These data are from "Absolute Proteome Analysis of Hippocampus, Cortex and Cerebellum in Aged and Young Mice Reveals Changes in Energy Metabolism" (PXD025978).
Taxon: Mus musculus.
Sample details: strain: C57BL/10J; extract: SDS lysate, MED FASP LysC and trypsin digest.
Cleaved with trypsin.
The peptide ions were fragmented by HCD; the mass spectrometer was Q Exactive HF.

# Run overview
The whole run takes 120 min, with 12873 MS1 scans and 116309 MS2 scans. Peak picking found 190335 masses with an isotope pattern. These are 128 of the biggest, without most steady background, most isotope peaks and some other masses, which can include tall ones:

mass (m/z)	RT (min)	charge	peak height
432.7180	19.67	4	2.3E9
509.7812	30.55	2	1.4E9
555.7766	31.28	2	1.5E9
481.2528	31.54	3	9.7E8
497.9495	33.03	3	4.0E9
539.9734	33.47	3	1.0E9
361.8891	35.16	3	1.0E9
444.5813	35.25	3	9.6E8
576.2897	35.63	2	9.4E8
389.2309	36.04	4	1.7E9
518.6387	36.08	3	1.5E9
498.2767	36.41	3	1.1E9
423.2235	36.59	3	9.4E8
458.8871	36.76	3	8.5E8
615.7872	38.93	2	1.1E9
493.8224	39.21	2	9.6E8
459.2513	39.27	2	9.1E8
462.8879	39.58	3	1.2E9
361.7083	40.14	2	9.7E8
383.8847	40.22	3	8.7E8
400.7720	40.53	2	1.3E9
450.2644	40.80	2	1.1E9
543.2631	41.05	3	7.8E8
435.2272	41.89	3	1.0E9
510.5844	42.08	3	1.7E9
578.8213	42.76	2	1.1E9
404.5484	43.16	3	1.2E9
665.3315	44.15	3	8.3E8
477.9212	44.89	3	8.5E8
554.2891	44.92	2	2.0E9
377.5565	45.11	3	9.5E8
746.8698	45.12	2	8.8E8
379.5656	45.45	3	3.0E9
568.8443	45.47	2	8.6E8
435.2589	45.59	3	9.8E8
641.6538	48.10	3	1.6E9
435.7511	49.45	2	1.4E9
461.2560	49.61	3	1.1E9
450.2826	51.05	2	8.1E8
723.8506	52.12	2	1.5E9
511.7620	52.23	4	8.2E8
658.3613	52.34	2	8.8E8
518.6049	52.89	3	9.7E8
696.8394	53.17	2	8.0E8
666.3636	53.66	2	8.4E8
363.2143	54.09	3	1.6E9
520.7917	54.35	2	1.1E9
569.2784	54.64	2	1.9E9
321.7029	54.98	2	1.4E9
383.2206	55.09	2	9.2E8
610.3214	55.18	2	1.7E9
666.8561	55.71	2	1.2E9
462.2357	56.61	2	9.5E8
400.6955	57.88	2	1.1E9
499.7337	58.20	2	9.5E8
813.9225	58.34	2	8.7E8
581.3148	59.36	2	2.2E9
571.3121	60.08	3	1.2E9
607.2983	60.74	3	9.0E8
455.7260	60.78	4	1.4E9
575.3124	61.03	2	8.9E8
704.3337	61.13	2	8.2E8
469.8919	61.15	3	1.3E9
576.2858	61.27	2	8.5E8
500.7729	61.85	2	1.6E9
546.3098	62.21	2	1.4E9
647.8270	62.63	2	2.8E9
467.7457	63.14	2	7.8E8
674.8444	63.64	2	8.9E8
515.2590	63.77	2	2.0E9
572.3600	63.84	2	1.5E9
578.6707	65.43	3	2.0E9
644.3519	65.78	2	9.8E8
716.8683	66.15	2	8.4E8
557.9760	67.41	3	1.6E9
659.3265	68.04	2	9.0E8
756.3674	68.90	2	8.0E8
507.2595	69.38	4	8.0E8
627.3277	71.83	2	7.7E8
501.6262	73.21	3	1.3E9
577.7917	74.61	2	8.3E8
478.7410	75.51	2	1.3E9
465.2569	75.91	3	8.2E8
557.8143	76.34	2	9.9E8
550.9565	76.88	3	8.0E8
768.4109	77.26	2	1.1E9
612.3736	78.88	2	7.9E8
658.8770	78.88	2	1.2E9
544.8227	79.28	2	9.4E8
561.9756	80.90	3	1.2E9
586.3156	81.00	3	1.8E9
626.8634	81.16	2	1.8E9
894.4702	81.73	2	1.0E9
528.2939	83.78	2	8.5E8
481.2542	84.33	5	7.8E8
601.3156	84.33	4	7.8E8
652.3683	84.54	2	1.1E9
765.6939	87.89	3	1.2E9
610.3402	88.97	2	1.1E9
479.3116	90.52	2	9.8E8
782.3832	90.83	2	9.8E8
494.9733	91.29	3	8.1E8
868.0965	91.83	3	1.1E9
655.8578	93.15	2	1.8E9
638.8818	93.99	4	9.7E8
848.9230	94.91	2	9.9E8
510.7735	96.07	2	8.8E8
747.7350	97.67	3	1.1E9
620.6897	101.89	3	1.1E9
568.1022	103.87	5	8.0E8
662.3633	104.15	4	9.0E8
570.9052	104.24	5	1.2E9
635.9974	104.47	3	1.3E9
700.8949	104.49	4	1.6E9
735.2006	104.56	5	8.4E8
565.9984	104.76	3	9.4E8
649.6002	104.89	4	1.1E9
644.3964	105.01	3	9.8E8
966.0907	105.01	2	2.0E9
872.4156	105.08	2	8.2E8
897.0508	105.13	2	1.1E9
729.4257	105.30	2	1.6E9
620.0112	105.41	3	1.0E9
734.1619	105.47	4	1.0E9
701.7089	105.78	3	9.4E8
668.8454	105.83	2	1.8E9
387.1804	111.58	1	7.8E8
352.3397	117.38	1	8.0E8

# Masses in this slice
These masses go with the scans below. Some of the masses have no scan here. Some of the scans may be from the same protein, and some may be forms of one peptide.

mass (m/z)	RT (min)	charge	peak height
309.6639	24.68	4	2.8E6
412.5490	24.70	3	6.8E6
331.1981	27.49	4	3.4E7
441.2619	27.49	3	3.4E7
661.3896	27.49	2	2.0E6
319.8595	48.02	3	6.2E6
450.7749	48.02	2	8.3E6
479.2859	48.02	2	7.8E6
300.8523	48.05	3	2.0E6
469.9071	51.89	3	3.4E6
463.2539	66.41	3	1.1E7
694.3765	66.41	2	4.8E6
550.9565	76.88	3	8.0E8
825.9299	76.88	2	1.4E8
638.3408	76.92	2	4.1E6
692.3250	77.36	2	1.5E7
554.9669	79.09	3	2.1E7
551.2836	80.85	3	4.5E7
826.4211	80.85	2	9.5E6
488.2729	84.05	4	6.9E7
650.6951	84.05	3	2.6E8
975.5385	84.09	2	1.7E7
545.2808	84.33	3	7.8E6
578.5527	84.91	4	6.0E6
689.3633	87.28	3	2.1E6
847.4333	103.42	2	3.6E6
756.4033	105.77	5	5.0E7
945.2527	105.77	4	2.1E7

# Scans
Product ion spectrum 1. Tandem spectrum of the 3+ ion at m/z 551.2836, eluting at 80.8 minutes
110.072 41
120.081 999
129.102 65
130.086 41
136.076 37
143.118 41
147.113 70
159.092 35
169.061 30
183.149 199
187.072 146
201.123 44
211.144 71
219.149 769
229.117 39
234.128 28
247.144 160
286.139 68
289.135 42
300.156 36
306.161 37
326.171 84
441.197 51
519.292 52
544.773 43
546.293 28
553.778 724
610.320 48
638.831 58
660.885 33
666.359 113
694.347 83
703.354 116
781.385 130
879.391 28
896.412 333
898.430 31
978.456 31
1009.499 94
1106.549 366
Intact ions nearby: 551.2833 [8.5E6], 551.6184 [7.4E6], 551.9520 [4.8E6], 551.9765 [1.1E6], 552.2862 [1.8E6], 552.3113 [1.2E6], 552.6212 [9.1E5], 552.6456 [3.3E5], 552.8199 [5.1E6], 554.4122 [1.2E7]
What it could be: {"FVEGLPIN(deam)DFSREK": "99%"}
Peaks accounted for: 120.081: imm. F; 219.149: a(2); 553.778: y(9)++; 1106.549: y(9); 896.412: y(7); 183.149: internal-LP-CO; 247.144: b(2); 187.072: internal-EG; 781.385: y(6); 703.354: y(12)++; 666.359: y(5); 1009.499: y(8); 326.171: internal-PIN(deam); 694.347: y(12)-H2O++; 211.144: internal-LP; 147.113: y(1); 286.139: internal-VEG; 129.102: y(1)-H2O; 638.831: y(11)++; 519.292: y(4); 441.197: internal-PIN(deam)D; 610.320: y(10)++; 201.123: internal-VE-CO; 544.773: y(9)-H2O++; 130.086: y(1)-NH3; 229.117: internal-VE; 300.156: internal-EGL; 169.061: internal-EG-H2O; 546.293: b(5); 879.391: y(7)-NH3

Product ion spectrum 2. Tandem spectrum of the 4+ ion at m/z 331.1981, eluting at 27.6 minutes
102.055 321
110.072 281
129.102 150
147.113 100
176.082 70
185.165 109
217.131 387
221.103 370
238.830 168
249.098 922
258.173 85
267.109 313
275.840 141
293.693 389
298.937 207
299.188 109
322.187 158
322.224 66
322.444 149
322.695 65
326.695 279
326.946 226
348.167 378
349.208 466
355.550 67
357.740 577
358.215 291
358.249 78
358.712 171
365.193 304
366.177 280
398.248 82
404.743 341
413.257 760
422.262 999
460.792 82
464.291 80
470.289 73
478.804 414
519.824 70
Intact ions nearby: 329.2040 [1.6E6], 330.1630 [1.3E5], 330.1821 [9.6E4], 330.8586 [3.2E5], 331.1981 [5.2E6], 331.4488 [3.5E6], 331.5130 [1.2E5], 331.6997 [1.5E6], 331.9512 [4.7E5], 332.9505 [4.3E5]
What it could be: {"EHVIEALRRAK": "99%"}
Peaks accounted for: 422.262: y(7)++; 249.098: b(2)-H2O; 413.257: y(7)-H2O++; 357.740: y(6)++; 478.804: y(8)++; 348.167: b(3)-H2O; 102.055: a(1); 267.109: b(2); 110.072: imm. H; 366.177: b(3); 326.695: precursor-H2O++++; 326.946: precursor-H2O++++ iso1; 298.937: y(10)++++; 238.830: y(6)+++; 129.102: y(1)-H2O; 299.188: y(10)++++ iso1; 147.113: y(1); 398.248: y(10)+++; 470.289: y(8)-NH3++; 519.824: y(9)-NH3++; 322.224: y(5)++

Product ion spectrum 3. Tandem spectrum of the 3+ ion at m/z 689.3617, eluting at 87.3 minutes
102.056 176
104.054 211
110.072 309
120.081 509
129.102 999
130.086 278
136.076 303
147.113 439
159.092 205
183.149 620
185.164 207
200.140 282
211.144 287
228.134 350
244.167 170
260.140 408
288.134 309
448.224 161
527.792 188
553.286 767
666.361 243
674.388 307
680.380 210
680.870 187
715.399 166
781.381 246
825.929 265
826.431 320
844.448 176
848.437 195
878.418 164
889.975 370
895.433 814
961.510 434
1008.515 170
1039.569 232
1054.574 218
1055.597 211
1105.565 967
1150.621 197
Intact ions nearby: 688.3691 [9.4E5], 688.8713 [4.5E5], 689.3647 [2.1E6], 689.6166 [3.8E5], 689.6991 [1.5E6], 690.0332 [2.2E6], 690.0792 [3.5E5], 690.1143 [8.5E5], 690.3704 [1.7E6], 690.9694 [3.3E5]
Against scan 1, the neutral mass is about 414.23 Da heavier. The peaks in common include that scan's y(1), y(5) and y(6).
What it could be: {"TWKFVEGLPINDFSREK": "99%"}
Peaks accounted for: 129.102: y(1)-H2O; 1105.565: y(9); 895.433: y(7); 553.286: y(9)++; 183.149: internal-LP-CO; 120.081: imm. F; 147.113: y(1); 961.510: b(8); 260.140: a(2); 889.975: y(15)++; 228.134: internal-IN; 826.431: y(14)++ iso1; 288.134: b(2); 211.144: internal-LP; 200.140: internal-IN-CO; 130.086: y(1)-NH3; 825.929: y(14)++; 781.381: y(6); 666.361: y(5); 159.092: imm. W; 848.437: b(7); 102.056: imm. E; 1008.515: y(8); 878.418: y(7)-NH3; 448.224: y(7)++

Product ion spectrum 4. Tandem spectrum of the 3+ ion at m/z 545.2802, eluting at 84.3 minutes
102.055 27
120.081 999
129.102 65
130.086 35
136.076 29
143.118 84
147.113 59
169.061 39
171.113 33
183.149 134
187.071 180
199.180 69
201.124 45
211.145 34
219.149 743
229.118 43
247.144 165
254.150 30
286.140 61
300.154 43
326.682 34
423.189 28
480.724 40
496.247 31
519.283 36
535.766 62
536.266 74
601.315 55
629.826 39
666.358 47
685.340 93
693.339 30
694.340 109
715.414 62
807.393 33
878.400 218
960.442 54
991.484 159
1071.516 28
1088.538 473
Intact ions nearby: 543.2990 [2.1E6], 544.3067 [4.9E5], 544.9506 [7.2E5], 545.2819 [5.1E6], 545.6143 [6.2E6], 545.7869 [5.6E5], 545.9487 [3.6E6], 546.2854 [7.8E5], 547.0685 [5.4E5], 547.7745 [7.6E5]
Against scan 1, the neutral mass is about 18.01 Da lighter. The peaks in common include that scan's b(2), y(1), y(4) and y(5). Shifted by that mass, divided by the ion's charge: scan 1's y(7) to 878.400, y(8) to 991.484, y(9) to 1088.538, y(10)++ to 601.315, y(11)++ to 629.826.
What it could be: {"FVEGLPIN(-nh3)DFSREK": "75%"}
Peaks accounted for: 120.081: imm. F; 219.149: a(2); 1088.538: y(9); 878.400: y(7); 187.071: internal-EG; 247.144: b(2); 991.484: y(8); 183.149: internal-LP-CO; 694.340: y(12)++; 685.340: y(12)-H2O++; 143.118: internal-GL-CO; 536.266: y(9)-H2O++ iso1; 129.102: y(1)-H2O; 535.766: y(9)-H2O++; 286.140: internal-VEG; 147.113: y(1); 601.315: y(10)++; 666.358: y(5); 201.124: internal-VE-CO; 229.118: internal-VE; 300.154: internal-EGL; 629.826: y(11)++; 169.061: internal-EG-H2O; 519.283: y(4); 130.086: y(1)-NH3; 211.145: internal-LP; 171.113: internal-GL; 496.247: y(8)++; 423.189: internal-PIN(-nh3)D; 1071.516: y(9)-NH3; 102.055: imm. E

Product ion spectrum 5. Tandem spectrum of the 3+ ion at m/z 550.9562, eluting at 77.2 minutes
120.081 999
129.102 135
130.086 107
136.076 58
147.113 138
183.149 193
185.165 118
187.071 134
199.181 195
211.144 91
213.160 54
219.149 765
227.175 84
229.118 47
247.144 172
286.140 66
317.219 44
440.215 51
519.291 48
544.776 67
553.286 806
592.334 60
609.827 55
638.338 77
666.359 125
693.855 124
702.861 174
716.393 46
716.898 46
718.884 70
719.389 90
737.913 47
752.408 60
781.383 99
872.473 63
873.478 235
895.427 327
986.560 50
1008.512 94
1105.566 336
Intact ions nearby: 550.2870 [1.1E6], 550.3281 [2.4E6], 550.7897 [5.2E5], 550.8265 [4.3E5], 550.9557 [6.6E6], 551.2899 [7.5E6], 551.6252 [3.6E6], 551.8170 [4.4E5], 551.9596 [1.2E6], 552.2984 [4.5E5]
Against scan 1, this peptide measures about 0.98 Da lighter. Shared peaks include scan 1's b(2), y(1), y(4), y(5) and y(6). Shifted by that mass, divided by the ion's charge: scan 1's y(7) to 895.427, y(8) to 1008.512, y(9) to 1105.566, y(9)++ to 553.286, y(10)++ to 609.827.
What it could be: {"FVEGLPINDFSREK": "99%"}
Peaks accounted for: 120.081: imm. F; 553.286: y(9)++; 219.149: a(2); 1105.566: y(9); 895.427: y(7); 183.149: internal-LP-CO; 702.861: y(12)++; 247.144: b(2); 147.113: y(1); 129.102: y(1)-H2O; 187.071: internal-EG; 666.359: y(5); 693.855: y(12)-H2O++; 130.086: y(1)-NH3; 781.383: y(6); 1008.512: y(8); 211.144: internal-LP; 638.338: y(11)++; 544.776: y(9)-NH3++; 286.140: internal-VEG; 609.827: y(10)++; 440.215: internal-PIND; 519.291: y(4); 229.118: internal-VE

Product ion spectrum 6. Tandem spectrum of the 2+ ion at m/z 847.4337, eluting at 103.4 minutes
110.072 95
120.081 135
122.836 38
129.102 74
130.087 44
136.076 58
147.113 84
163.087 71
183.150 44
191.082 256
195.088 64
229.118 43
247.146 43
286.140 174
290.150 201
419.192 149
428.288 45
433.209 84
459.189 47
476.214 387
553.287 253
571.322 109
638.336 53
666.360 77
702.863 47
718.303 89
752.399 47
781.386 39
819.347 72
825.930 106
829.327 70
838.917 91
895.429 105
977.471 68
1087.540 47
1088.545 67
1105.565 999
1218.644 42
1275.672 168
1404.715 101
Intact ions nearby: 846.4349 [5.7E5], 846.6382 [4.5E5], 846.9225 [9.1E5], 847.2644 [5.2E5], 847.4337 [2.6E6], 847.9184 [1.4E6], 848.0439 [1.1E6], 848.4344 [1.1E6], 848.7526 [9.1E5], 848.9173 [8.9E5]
Relative to scan 5, the neutral mass is about 43.01 Da heavier. Shared peaks include that scan's y(1), y(5), y(6), y(7), y(9), y(9)++, y(11)++ and y(12)++. Moved by the same mass: that scan's b(2) to 290.150.
What it could be: {"(carb)-FVEGLPINDFSREK": "90%"}
Peaks accounted for: 1105.565: y(9); 476.214: b(4); 191.082: b(1); 553.287: y(9)++; 290.150: b(2); 286.140: internal-VEG; 1275.672: y(11); 419.192: b(3); 120.081: imm. F; 895.429: y(7); 1404.715: y(12); 838.917: precursor-NH3++; 147.113: y(1); 666.360: y(5); 129.102: y(1)-H2O; 163.087: a(1); 1088.545: y(9)-NH3; 638.336: y(11)++; 752.399: y(13)++; 702.863: y(12)++; 130.087: y(1)-NH3; 229.118: internal-VE; 1218.644: y(10); 781.386: y(6)

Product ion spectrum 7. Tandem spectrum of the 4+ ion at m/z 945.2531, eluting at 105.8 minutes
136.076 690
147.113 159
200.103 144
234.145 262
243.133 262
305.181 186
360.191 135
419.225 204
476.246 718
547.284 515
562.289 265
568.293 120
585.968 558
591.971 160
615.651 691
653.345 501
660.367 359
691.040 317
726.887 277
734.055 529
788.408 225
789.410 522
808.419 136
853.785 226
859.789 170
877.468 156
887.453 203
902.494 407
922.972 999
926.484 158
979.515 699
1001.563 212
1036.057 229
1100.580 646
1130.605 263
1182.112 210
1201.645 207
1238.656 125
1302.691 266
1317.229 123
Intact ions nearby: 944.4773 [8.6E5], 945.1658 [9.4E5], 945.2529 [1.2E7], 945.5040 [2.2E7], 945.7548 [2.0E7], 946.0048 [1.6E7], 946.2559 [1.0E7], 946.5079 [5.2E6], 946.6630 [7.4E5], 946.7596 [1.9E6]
What it could be: {"SRTTSHGRVGATAAVYSAAILEYLTAEVLELAGNASK": "99%"}
Peaks accounted for: 922.972: b(19)++; 476.246: y(5); 979.515: b(20)++; 615.651: b(19)+++; 136.076: imm. Y; 1100.580: b(22)++; 734.055: b(22)+++; 789.410: y(8); 547.284: y(6); 653.345: b(20)+++; 902.494: y(9); 660.367: y(7); 691.040: b(21)+++; 726.887: b(15)++; 1302.691: y(13); 1130.605: y(11); 234.145: y(2); 243.133: internal-LE; 1036.057: b(21)++; 788.408: b(23)+++; 1001.563: y(10); 1182.112: b(23)++; 1201.645: y(12); 419.225: y(4); 887.453: b(18)++; 305.181: y(3); 859.789: b(25)+++; 591.971: b(18)+++; 147.113: y(1); 926.484: b(27)+++; 808.419: b(16)++; 1238.656: b(24)++; 568.293: b(17)+++

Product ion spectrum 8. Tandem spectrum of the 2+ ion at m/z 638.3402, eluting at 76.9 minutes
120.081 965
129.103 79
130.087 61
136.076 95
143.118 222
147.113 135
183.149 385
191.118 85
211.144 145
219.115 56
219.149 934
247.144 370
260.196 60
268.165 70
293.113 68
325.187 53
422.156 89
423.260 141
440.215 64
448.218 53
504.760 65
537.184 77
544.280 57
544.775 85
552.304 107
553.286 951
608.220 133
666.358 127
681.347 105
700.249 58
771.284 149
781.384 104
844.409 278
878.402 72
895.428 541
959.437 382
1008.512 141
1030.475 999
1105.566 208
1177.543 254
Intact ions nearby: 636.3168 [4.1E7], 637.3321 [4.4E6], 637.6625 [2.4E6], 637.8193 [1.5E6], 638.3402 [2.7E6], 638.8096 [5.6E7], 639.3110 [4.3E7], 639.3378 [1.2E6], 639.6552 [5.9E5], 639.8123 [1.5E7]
Against scan 5, this peptide measures about 375.18 Da lighter. The peaks in common include scan 5's y(1), y(5), y(6), y(7), y(8), y(9) and y(9)++.
What it could be: {"GLPINDFSREK": "99%"}
Peaks accounted for: 120.081: imm. F; 553.286: y(9)++; 895.428: y(7); 183.149: internal-LP-CO; 143.118: a(2); 1105.566: y(9); 211.144: internal-LP; 1008.512: y(8); 147.113: y(1); 666.358: y(5); 781.384: y(6); 544.775: y(9)-NH3++; 129.103: y(1)-H2O; 878.402: y(7)-NH3; 268.165: b(3); 504.760: y(8)++; 440.215: internal-PIND; 130.087: y(1)-NH3; 544.280: y(9)-H2O++; 448.218: y(7)++; 325.187: internal-PIN

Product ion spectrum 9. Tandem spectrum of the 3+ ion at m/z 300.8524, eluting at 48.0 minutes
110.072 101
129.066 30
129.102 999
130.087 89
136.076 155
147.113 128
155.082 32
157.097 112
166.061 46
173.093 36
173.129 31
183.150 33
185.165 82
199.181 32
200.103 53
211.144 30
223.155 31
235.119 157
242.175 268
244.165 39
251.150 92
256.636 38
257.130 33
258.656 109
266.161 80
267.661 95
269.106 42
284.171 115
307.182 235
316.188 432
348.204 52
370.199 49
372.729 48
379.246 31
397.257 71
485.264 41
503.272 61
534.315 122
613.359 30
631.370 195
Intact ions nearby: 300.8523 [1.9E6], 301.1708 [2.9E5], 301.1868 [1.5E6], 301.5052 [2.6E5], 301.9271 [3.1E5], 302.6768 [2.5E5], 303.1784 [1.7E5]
What it could be: {"GVIPHIHK": "99%"}
Peaks accounted for: 129.102: a(2); 316.188: y(5)++; 631.370: y(5); 235.119: internal-PH; 147.113: y(1); 534.315: y(4); 284.171: y(2); 157.097: b(2); 110.072: imm. H; 267.661: y(4)++; 251.150: internal-HI; 130.087: y(1)-NH3; 266.161: y(2)-H2O; 397.257: y(3); 348.204: internal-IPH; 372.729: y(6)++; 485.264: internal-PHIH; 183.150: internal-IP-CO; 223.155: internal-HI-CO; 379.246: y(3)-H2O; 211.144: internal-IP

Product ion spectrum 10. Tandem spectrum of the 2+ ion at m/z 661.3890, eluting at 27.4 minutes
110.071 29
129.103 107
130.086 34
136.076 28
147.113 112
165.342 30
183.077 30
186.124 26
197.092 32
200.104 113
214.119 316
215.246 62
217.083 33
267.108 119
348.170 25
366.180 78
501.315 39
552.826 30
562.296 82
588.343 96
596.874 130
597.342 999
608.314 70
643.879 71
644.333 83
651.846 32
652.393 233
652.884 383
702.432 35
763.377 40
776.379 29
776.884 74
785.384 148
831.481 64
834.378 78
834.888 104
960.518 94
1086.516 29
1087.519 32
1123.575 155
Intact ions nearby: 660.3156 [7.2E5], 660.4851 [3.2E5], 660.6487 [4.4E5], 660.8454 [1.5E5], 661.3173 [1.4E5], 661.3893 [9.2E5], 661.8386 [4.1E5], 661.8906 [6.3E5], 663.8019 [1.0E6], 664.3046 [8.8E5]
Same neutral mass as scan 2, at another charge and at about the same time. Recurring here: that scan's b(2), b(3) and y(1).
What it could be: {"EHVIEALRRAK": "99%"}
Peaks accounted for: 652.884: precursor-NH3++; 652.393: precursor-H2O++; 596.874: y(10)++; 267.108: b(2); 147.113: y(1); 129.103: y(1)-H2O; 588.343: b(10)++; 366.180: b(3); 608.314: b(5); 130.086: y(1)-NH3; 552.826: b(9)++; 110.071: imm. H; 348.170: b(3)-H2O

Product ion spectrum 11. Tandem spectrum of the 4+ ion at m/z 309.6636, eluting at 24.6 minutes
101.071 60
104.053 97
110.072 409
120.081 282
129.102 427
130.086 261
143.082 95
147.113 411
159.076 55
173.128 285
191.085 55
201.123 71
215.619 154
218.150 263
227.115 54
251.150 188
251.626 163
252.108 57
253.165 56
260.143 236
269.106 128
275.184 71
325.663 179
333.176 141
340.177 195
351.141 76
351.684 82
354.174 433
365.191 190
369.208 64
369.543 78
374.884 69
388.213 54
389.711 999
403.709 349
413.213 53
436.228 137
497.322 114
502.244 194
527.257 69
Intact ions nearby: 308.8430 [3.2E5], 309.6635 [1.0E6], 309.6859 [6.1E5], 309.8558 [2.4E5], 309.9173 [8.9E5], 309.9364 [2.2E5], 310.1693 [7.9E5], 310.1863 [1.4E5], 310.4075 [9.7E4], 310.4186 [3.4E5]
What it could be: {"SRFCRGVPDAK": "99%"}
Peaks accounted for: 354.174: b(6)++; 129.102: y(1)-H2O; 147.113: y(1); 403.709: b(7)++; 120.081: imm. F; 218.150: y(2); 130.086: y(1)-NH3; 325.663: b(5)++; 215.619: y(4)++; 333.176: y(3); 201.123: y(2)-NH3; 227.115: b(2)-NH3

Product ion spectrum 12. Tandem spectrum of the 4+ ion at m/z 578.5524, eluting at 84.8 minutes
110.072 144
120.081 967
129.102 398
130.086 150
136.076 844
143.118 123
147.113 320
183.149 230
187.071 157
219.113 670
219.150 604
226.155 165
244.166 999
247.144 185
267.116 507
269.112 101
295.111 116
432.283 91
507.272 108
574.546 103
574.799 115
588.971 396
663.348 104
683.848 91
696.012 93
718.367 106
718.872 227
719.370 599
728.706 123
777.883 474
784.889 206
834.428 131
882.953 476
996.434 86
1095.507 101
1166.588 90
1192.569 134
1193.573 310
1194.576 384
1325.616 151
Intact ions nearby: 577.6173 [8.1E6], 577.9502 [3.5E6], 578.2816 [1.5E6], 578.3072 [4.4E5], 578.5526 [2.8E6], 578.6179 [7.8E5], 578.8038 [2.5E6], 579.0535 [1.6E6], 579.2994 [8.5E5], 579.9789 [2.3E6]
What it could be: {"FVEGLPINDFSREKMDLTAK at M+1": "90%"}
Peaks accounted for: 120.081: imm. F; 219.150: a(2); 882.953: y(15)++; 777.883: y(13)++; 129.102: y(1)-H2O; 588.971: y(15)+++; 147.113: y(1); 247.144: b(2); 130.086: y(1)-NH3; 834.428: y(14)++; 663.348: y(11)++; 432.283: y(4)

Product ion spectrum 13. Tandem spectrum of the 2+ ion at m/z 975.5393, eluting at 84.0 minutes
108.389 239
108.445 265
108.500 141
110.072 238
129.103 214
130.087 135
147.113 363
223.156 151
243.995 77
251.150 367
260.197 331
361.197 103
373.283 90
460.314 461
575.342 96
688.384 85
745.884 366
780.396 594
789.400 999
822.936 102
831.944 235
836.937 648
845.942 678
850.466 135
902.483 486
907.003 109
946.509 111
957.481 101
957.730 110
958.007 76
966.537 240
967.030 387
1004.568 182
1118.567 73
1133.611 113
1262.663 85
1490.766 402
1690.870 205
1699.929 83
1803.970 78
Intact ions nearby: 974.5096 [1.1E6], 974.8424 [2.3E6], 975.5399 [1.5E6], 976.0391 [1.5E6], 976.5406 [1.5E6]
What it could be: {"HLQLAIRGDEELDSLIK": "99%"}
Peaks accounted for: 789.400: b(14)++; 845.942: b(15)++; 836.937: b(15)-H2O++; 780.396: b(14)-H2O++; 902.483: b(16)++; 460.314: y(4); 1490.766: b(13); 967.030: precursor-NH3++; 251.150: b(2); 745.884: b(13)++; 147.113: y(1); 260.197: y(2); 966.537: precursor-H2O++; 110.072: imm. H; 129.103: y(1)-H2O; 1690.870: b(15); 1004.568: b(9); 223.156: a(2); 850.466: y(15)++; 130.087: y(1)-NH3; 1133.611: b(10); 946.509: y(8); 907.003: y(16)++; 361.197: b(3)-H2O; 575.342: y(5); 373.283: y(3); 1262.663: b(11); 1699.929: y(15); 1803.970: b(16); 1118.567: y(10)

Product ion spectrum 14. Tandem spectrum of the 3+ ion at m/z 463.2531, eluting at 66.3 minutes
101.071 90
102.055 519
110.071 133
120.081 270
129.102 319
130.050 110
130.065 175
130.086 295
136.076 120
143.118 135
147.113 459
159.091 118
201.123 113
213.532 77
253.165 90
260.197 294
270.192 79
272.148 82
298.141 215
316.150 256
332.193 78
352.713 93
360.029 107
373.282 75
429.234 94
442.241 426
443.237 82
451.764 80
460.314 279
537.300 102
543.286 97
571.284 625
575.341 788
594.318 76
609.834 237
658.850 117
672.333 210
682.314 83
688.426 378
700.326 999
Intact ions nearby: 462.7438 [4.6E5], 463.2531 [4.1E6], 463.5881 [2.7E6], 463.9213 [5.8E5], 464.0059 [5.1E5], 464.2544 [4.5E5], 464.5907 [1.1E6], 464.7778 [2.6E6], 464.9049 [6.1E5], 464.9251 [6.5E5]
Against scan 13, the neutral mass is about 562.33 Da lighter. Shared peaks include scan 13's y(1), y(2), y(3), y(4) and y(5). Moved by the same mass: that scan's b(9) to 442.241 (b(4) here), b(10) to 571.284 (b(5) here), b(11) to 700.326 (b(6) here).
What it could be: {"IRGDEELDSLIK": "99%"}
Peaks accounted for: 700.326: b(6); 575.341: y(5); 571.284: b(5); 102.055: imm. E; 147.113: y(1); 442.241: b(4); 688.426: y(6); 129.102: y(1)-H2O; 130.086: y(1)-NH3; 260.197: y(2); 460.314: y(4); 316.150: internal-LDS; 298.141: internal-LDS-H2O; 672.333: a(6); 201.123: internal-SL; 543.286: a(5); 429.234: internal-LDSL; 253.165: b(2)-NH3; 682.314: b(6)-H2O; 270.192: b(2); 373.282: y(3)

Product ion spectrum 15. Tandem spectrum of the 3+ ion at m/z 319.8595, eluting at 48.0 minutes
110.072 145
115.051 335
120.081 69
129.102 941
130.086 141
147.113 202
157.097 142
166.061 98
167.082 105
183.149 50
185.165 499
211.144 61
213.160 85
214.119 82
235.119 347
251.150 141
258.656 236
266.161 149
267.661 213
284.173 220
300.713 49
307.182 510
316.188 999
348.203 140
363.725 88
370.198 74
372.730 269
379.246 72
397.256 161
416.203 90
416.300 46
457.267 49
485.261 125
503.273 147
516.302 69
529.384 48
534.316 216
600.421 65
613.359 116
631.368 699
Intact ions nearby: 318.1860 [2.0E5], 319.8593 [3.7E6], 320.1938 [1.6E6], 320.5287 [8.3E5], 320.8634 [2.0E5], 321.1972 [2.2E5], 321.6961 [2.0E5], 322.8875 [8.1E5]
Compared with scan 9, this peptide measures about 57.02 Da heavier. The two peak together, so the shorter may have broken off the longer in the ion source. The peaks in common include scan 9's y(1), y(2), y(3), y(4), y(4)++, y(5), y(5)++ and y(6)++. Moved by the same mass: scan 9's b(2) to 214.119 (b(3) here).
What it could be: {"GGVIPHIHK": "99%"}
Peaks accounted for: 316.188: y(5)++; 129.102: y(1)-H2O; 631.368: y(5); 185.165: internal-VI-CO; 235.119: internal-PH; 115.051: b(2); 372.730: y(6)++; 284.173: y(2); 534.316: y(4); 267.661: y(4)++; 147.113: y(1); 397.256: y(3); 266.161: y(2)-H2O; 110.072: imm. H; 157.097: internal-GV; 130.086: y(1)-NH3; 251.150: internal-HI; 348.203: internal-IPH; 485.261: internal-PHIH; 213.160: internal-VI; 214.119: b(3); 379.246: y(3)-H2O; 516.302: y(4)-H2O; 211.144: internal-IP; 183.149: internal-IP-CO

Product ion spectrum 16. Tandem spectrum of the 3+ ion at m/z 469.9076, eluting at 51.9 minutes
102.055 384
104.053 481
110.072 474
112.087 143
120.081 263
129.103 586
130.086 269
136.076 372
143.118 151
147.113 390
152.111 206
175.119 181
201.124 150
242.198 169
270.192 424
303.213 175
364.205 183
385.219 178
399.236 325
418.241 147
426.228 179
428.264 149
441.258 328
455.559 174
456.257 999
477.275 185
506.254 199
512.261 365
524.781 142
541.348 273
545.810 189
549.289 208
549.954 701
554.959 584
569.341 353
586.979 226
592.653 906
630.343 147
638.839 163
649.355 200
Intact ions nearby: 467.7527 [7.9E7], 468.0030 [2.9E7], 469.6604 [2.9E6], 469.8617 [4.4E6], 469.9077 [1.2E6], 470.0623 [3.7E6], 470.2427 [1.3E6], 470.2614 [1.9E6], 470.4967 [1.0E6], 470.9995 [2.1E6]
What it could be: {"MDLTAKELTEEK": "90%"}
Peaks accounted for: 129.103: y(1)-H2O; 104.053: imm. M; 147.113: y(1); 102.055: imm. E; 130.086: y(1)-NH3; 506.254: y(4); 426.228: y(11)+++; 638.839: y(11)++; 524.781: y(9)++

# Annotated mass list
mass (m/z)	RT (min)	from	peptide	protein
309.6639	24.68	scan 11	SRFCRGVPDAK	Rpl10 (or a close relative)
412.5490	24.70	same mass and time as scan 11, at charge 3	SRFCRGVPDAK	Rpl10 (or a close relative)
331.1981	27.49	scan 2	EHVIEALRRAK	Rpl10 (or a close relative)
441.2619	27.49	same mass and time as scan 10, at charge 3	EHVIEALRRAK	Rpl10 (or a close relative)
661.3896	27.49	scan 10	EHVIEALRRAK	Rpl10 (or a close relative)
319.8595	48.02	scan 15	GGVIPHIHK	H2az1 (or a close relative)
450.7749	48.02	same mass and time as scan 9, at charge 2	GVIPHIHK	H2az1 (or a close relative)
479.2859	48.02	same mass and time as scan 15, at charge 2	GGVIPHIHK	H2az1 (or a close relative)
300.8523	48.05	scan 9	GVIPHIHK	H2az1 (or a close relative)
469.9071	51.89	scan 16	MDLTAKELTEEK	Mdh1
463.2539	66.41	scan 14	IRGDEELDSLIK	H2az1 (or a close relative)
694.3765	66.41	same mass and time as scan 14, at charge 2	IRGDEELDSLIK	H2az1 (or a close relative)
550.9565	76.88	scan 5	FVEGLPINDFSREK	Mdh1
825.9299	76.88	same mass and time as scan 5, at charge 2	FVEGLPINDFSREK	Mdh1
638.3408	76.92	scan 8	GLPINDFSREK	Mdh1
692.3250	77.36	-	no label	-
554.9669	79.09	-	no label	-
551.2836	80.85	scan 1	FVEGLPIN(deam)DFSREK	Mdh1
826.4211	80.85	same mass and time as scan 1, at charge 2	FVEGLPIN(deam)DFSREK	Mdh1
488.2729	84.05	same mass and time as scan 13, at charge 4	HLQLAIRGDEELDSLIK	H2az1 (or a close relative)
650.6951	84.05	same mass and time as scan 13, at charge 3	HLQLAIRGDEELDSLIK	H2az1 (or a close relative)
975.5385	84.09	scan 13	HLQLAIRGDEELDSLIK	H2az1 (or a close relative)
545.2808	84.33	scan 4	FVEGLPIN(-nh3)DFSREK (uncertain)	Mdh1, if the peptide is right
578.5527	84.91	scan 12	FVEGLPINDFSREKMDLTAK at M+1	Mdh1
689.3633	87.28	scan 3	TWKFVEGLPINDFSREK	Mdh1
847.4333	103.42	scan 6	(carb)-FVEGLPINDFSREK	Mdh1
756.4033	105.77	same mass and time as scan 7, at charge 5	SRTTSHGRVGATAAVYSAAILEYLTAEVLELAGNASK	H2az1
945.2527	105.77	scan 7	SRTTSHGRVGATAAVYSAAILEYLTAEVLELAGNASK	H2az1

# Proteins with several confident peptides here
- Scans 1, 3, 5, 6, 8, 12 and 16: 5 peptides of Malate dehydrogenase, cytoplasmic (Mdh1, P14152). These scans cover residues 296-324 of its 334 residues. Scan 4 may belong here too.
- Scans 2, 10 and 11: 2 peptides of Large ribosomal subunit protein uL16 (Rpl10, Q6ZWV3). These scans cover residues 20-30 and 146-156 of its 214 residues. Each could also come from a close relative.
- Scans 7, 9, 13, 14 and 15: 5 peptides of Histone H2A.Z (H2az1, P0C0S6). These scans cover residues 39-75, 86-102 and 108-116 of its 128 residues. 4 of the peptides could also come from a close relative.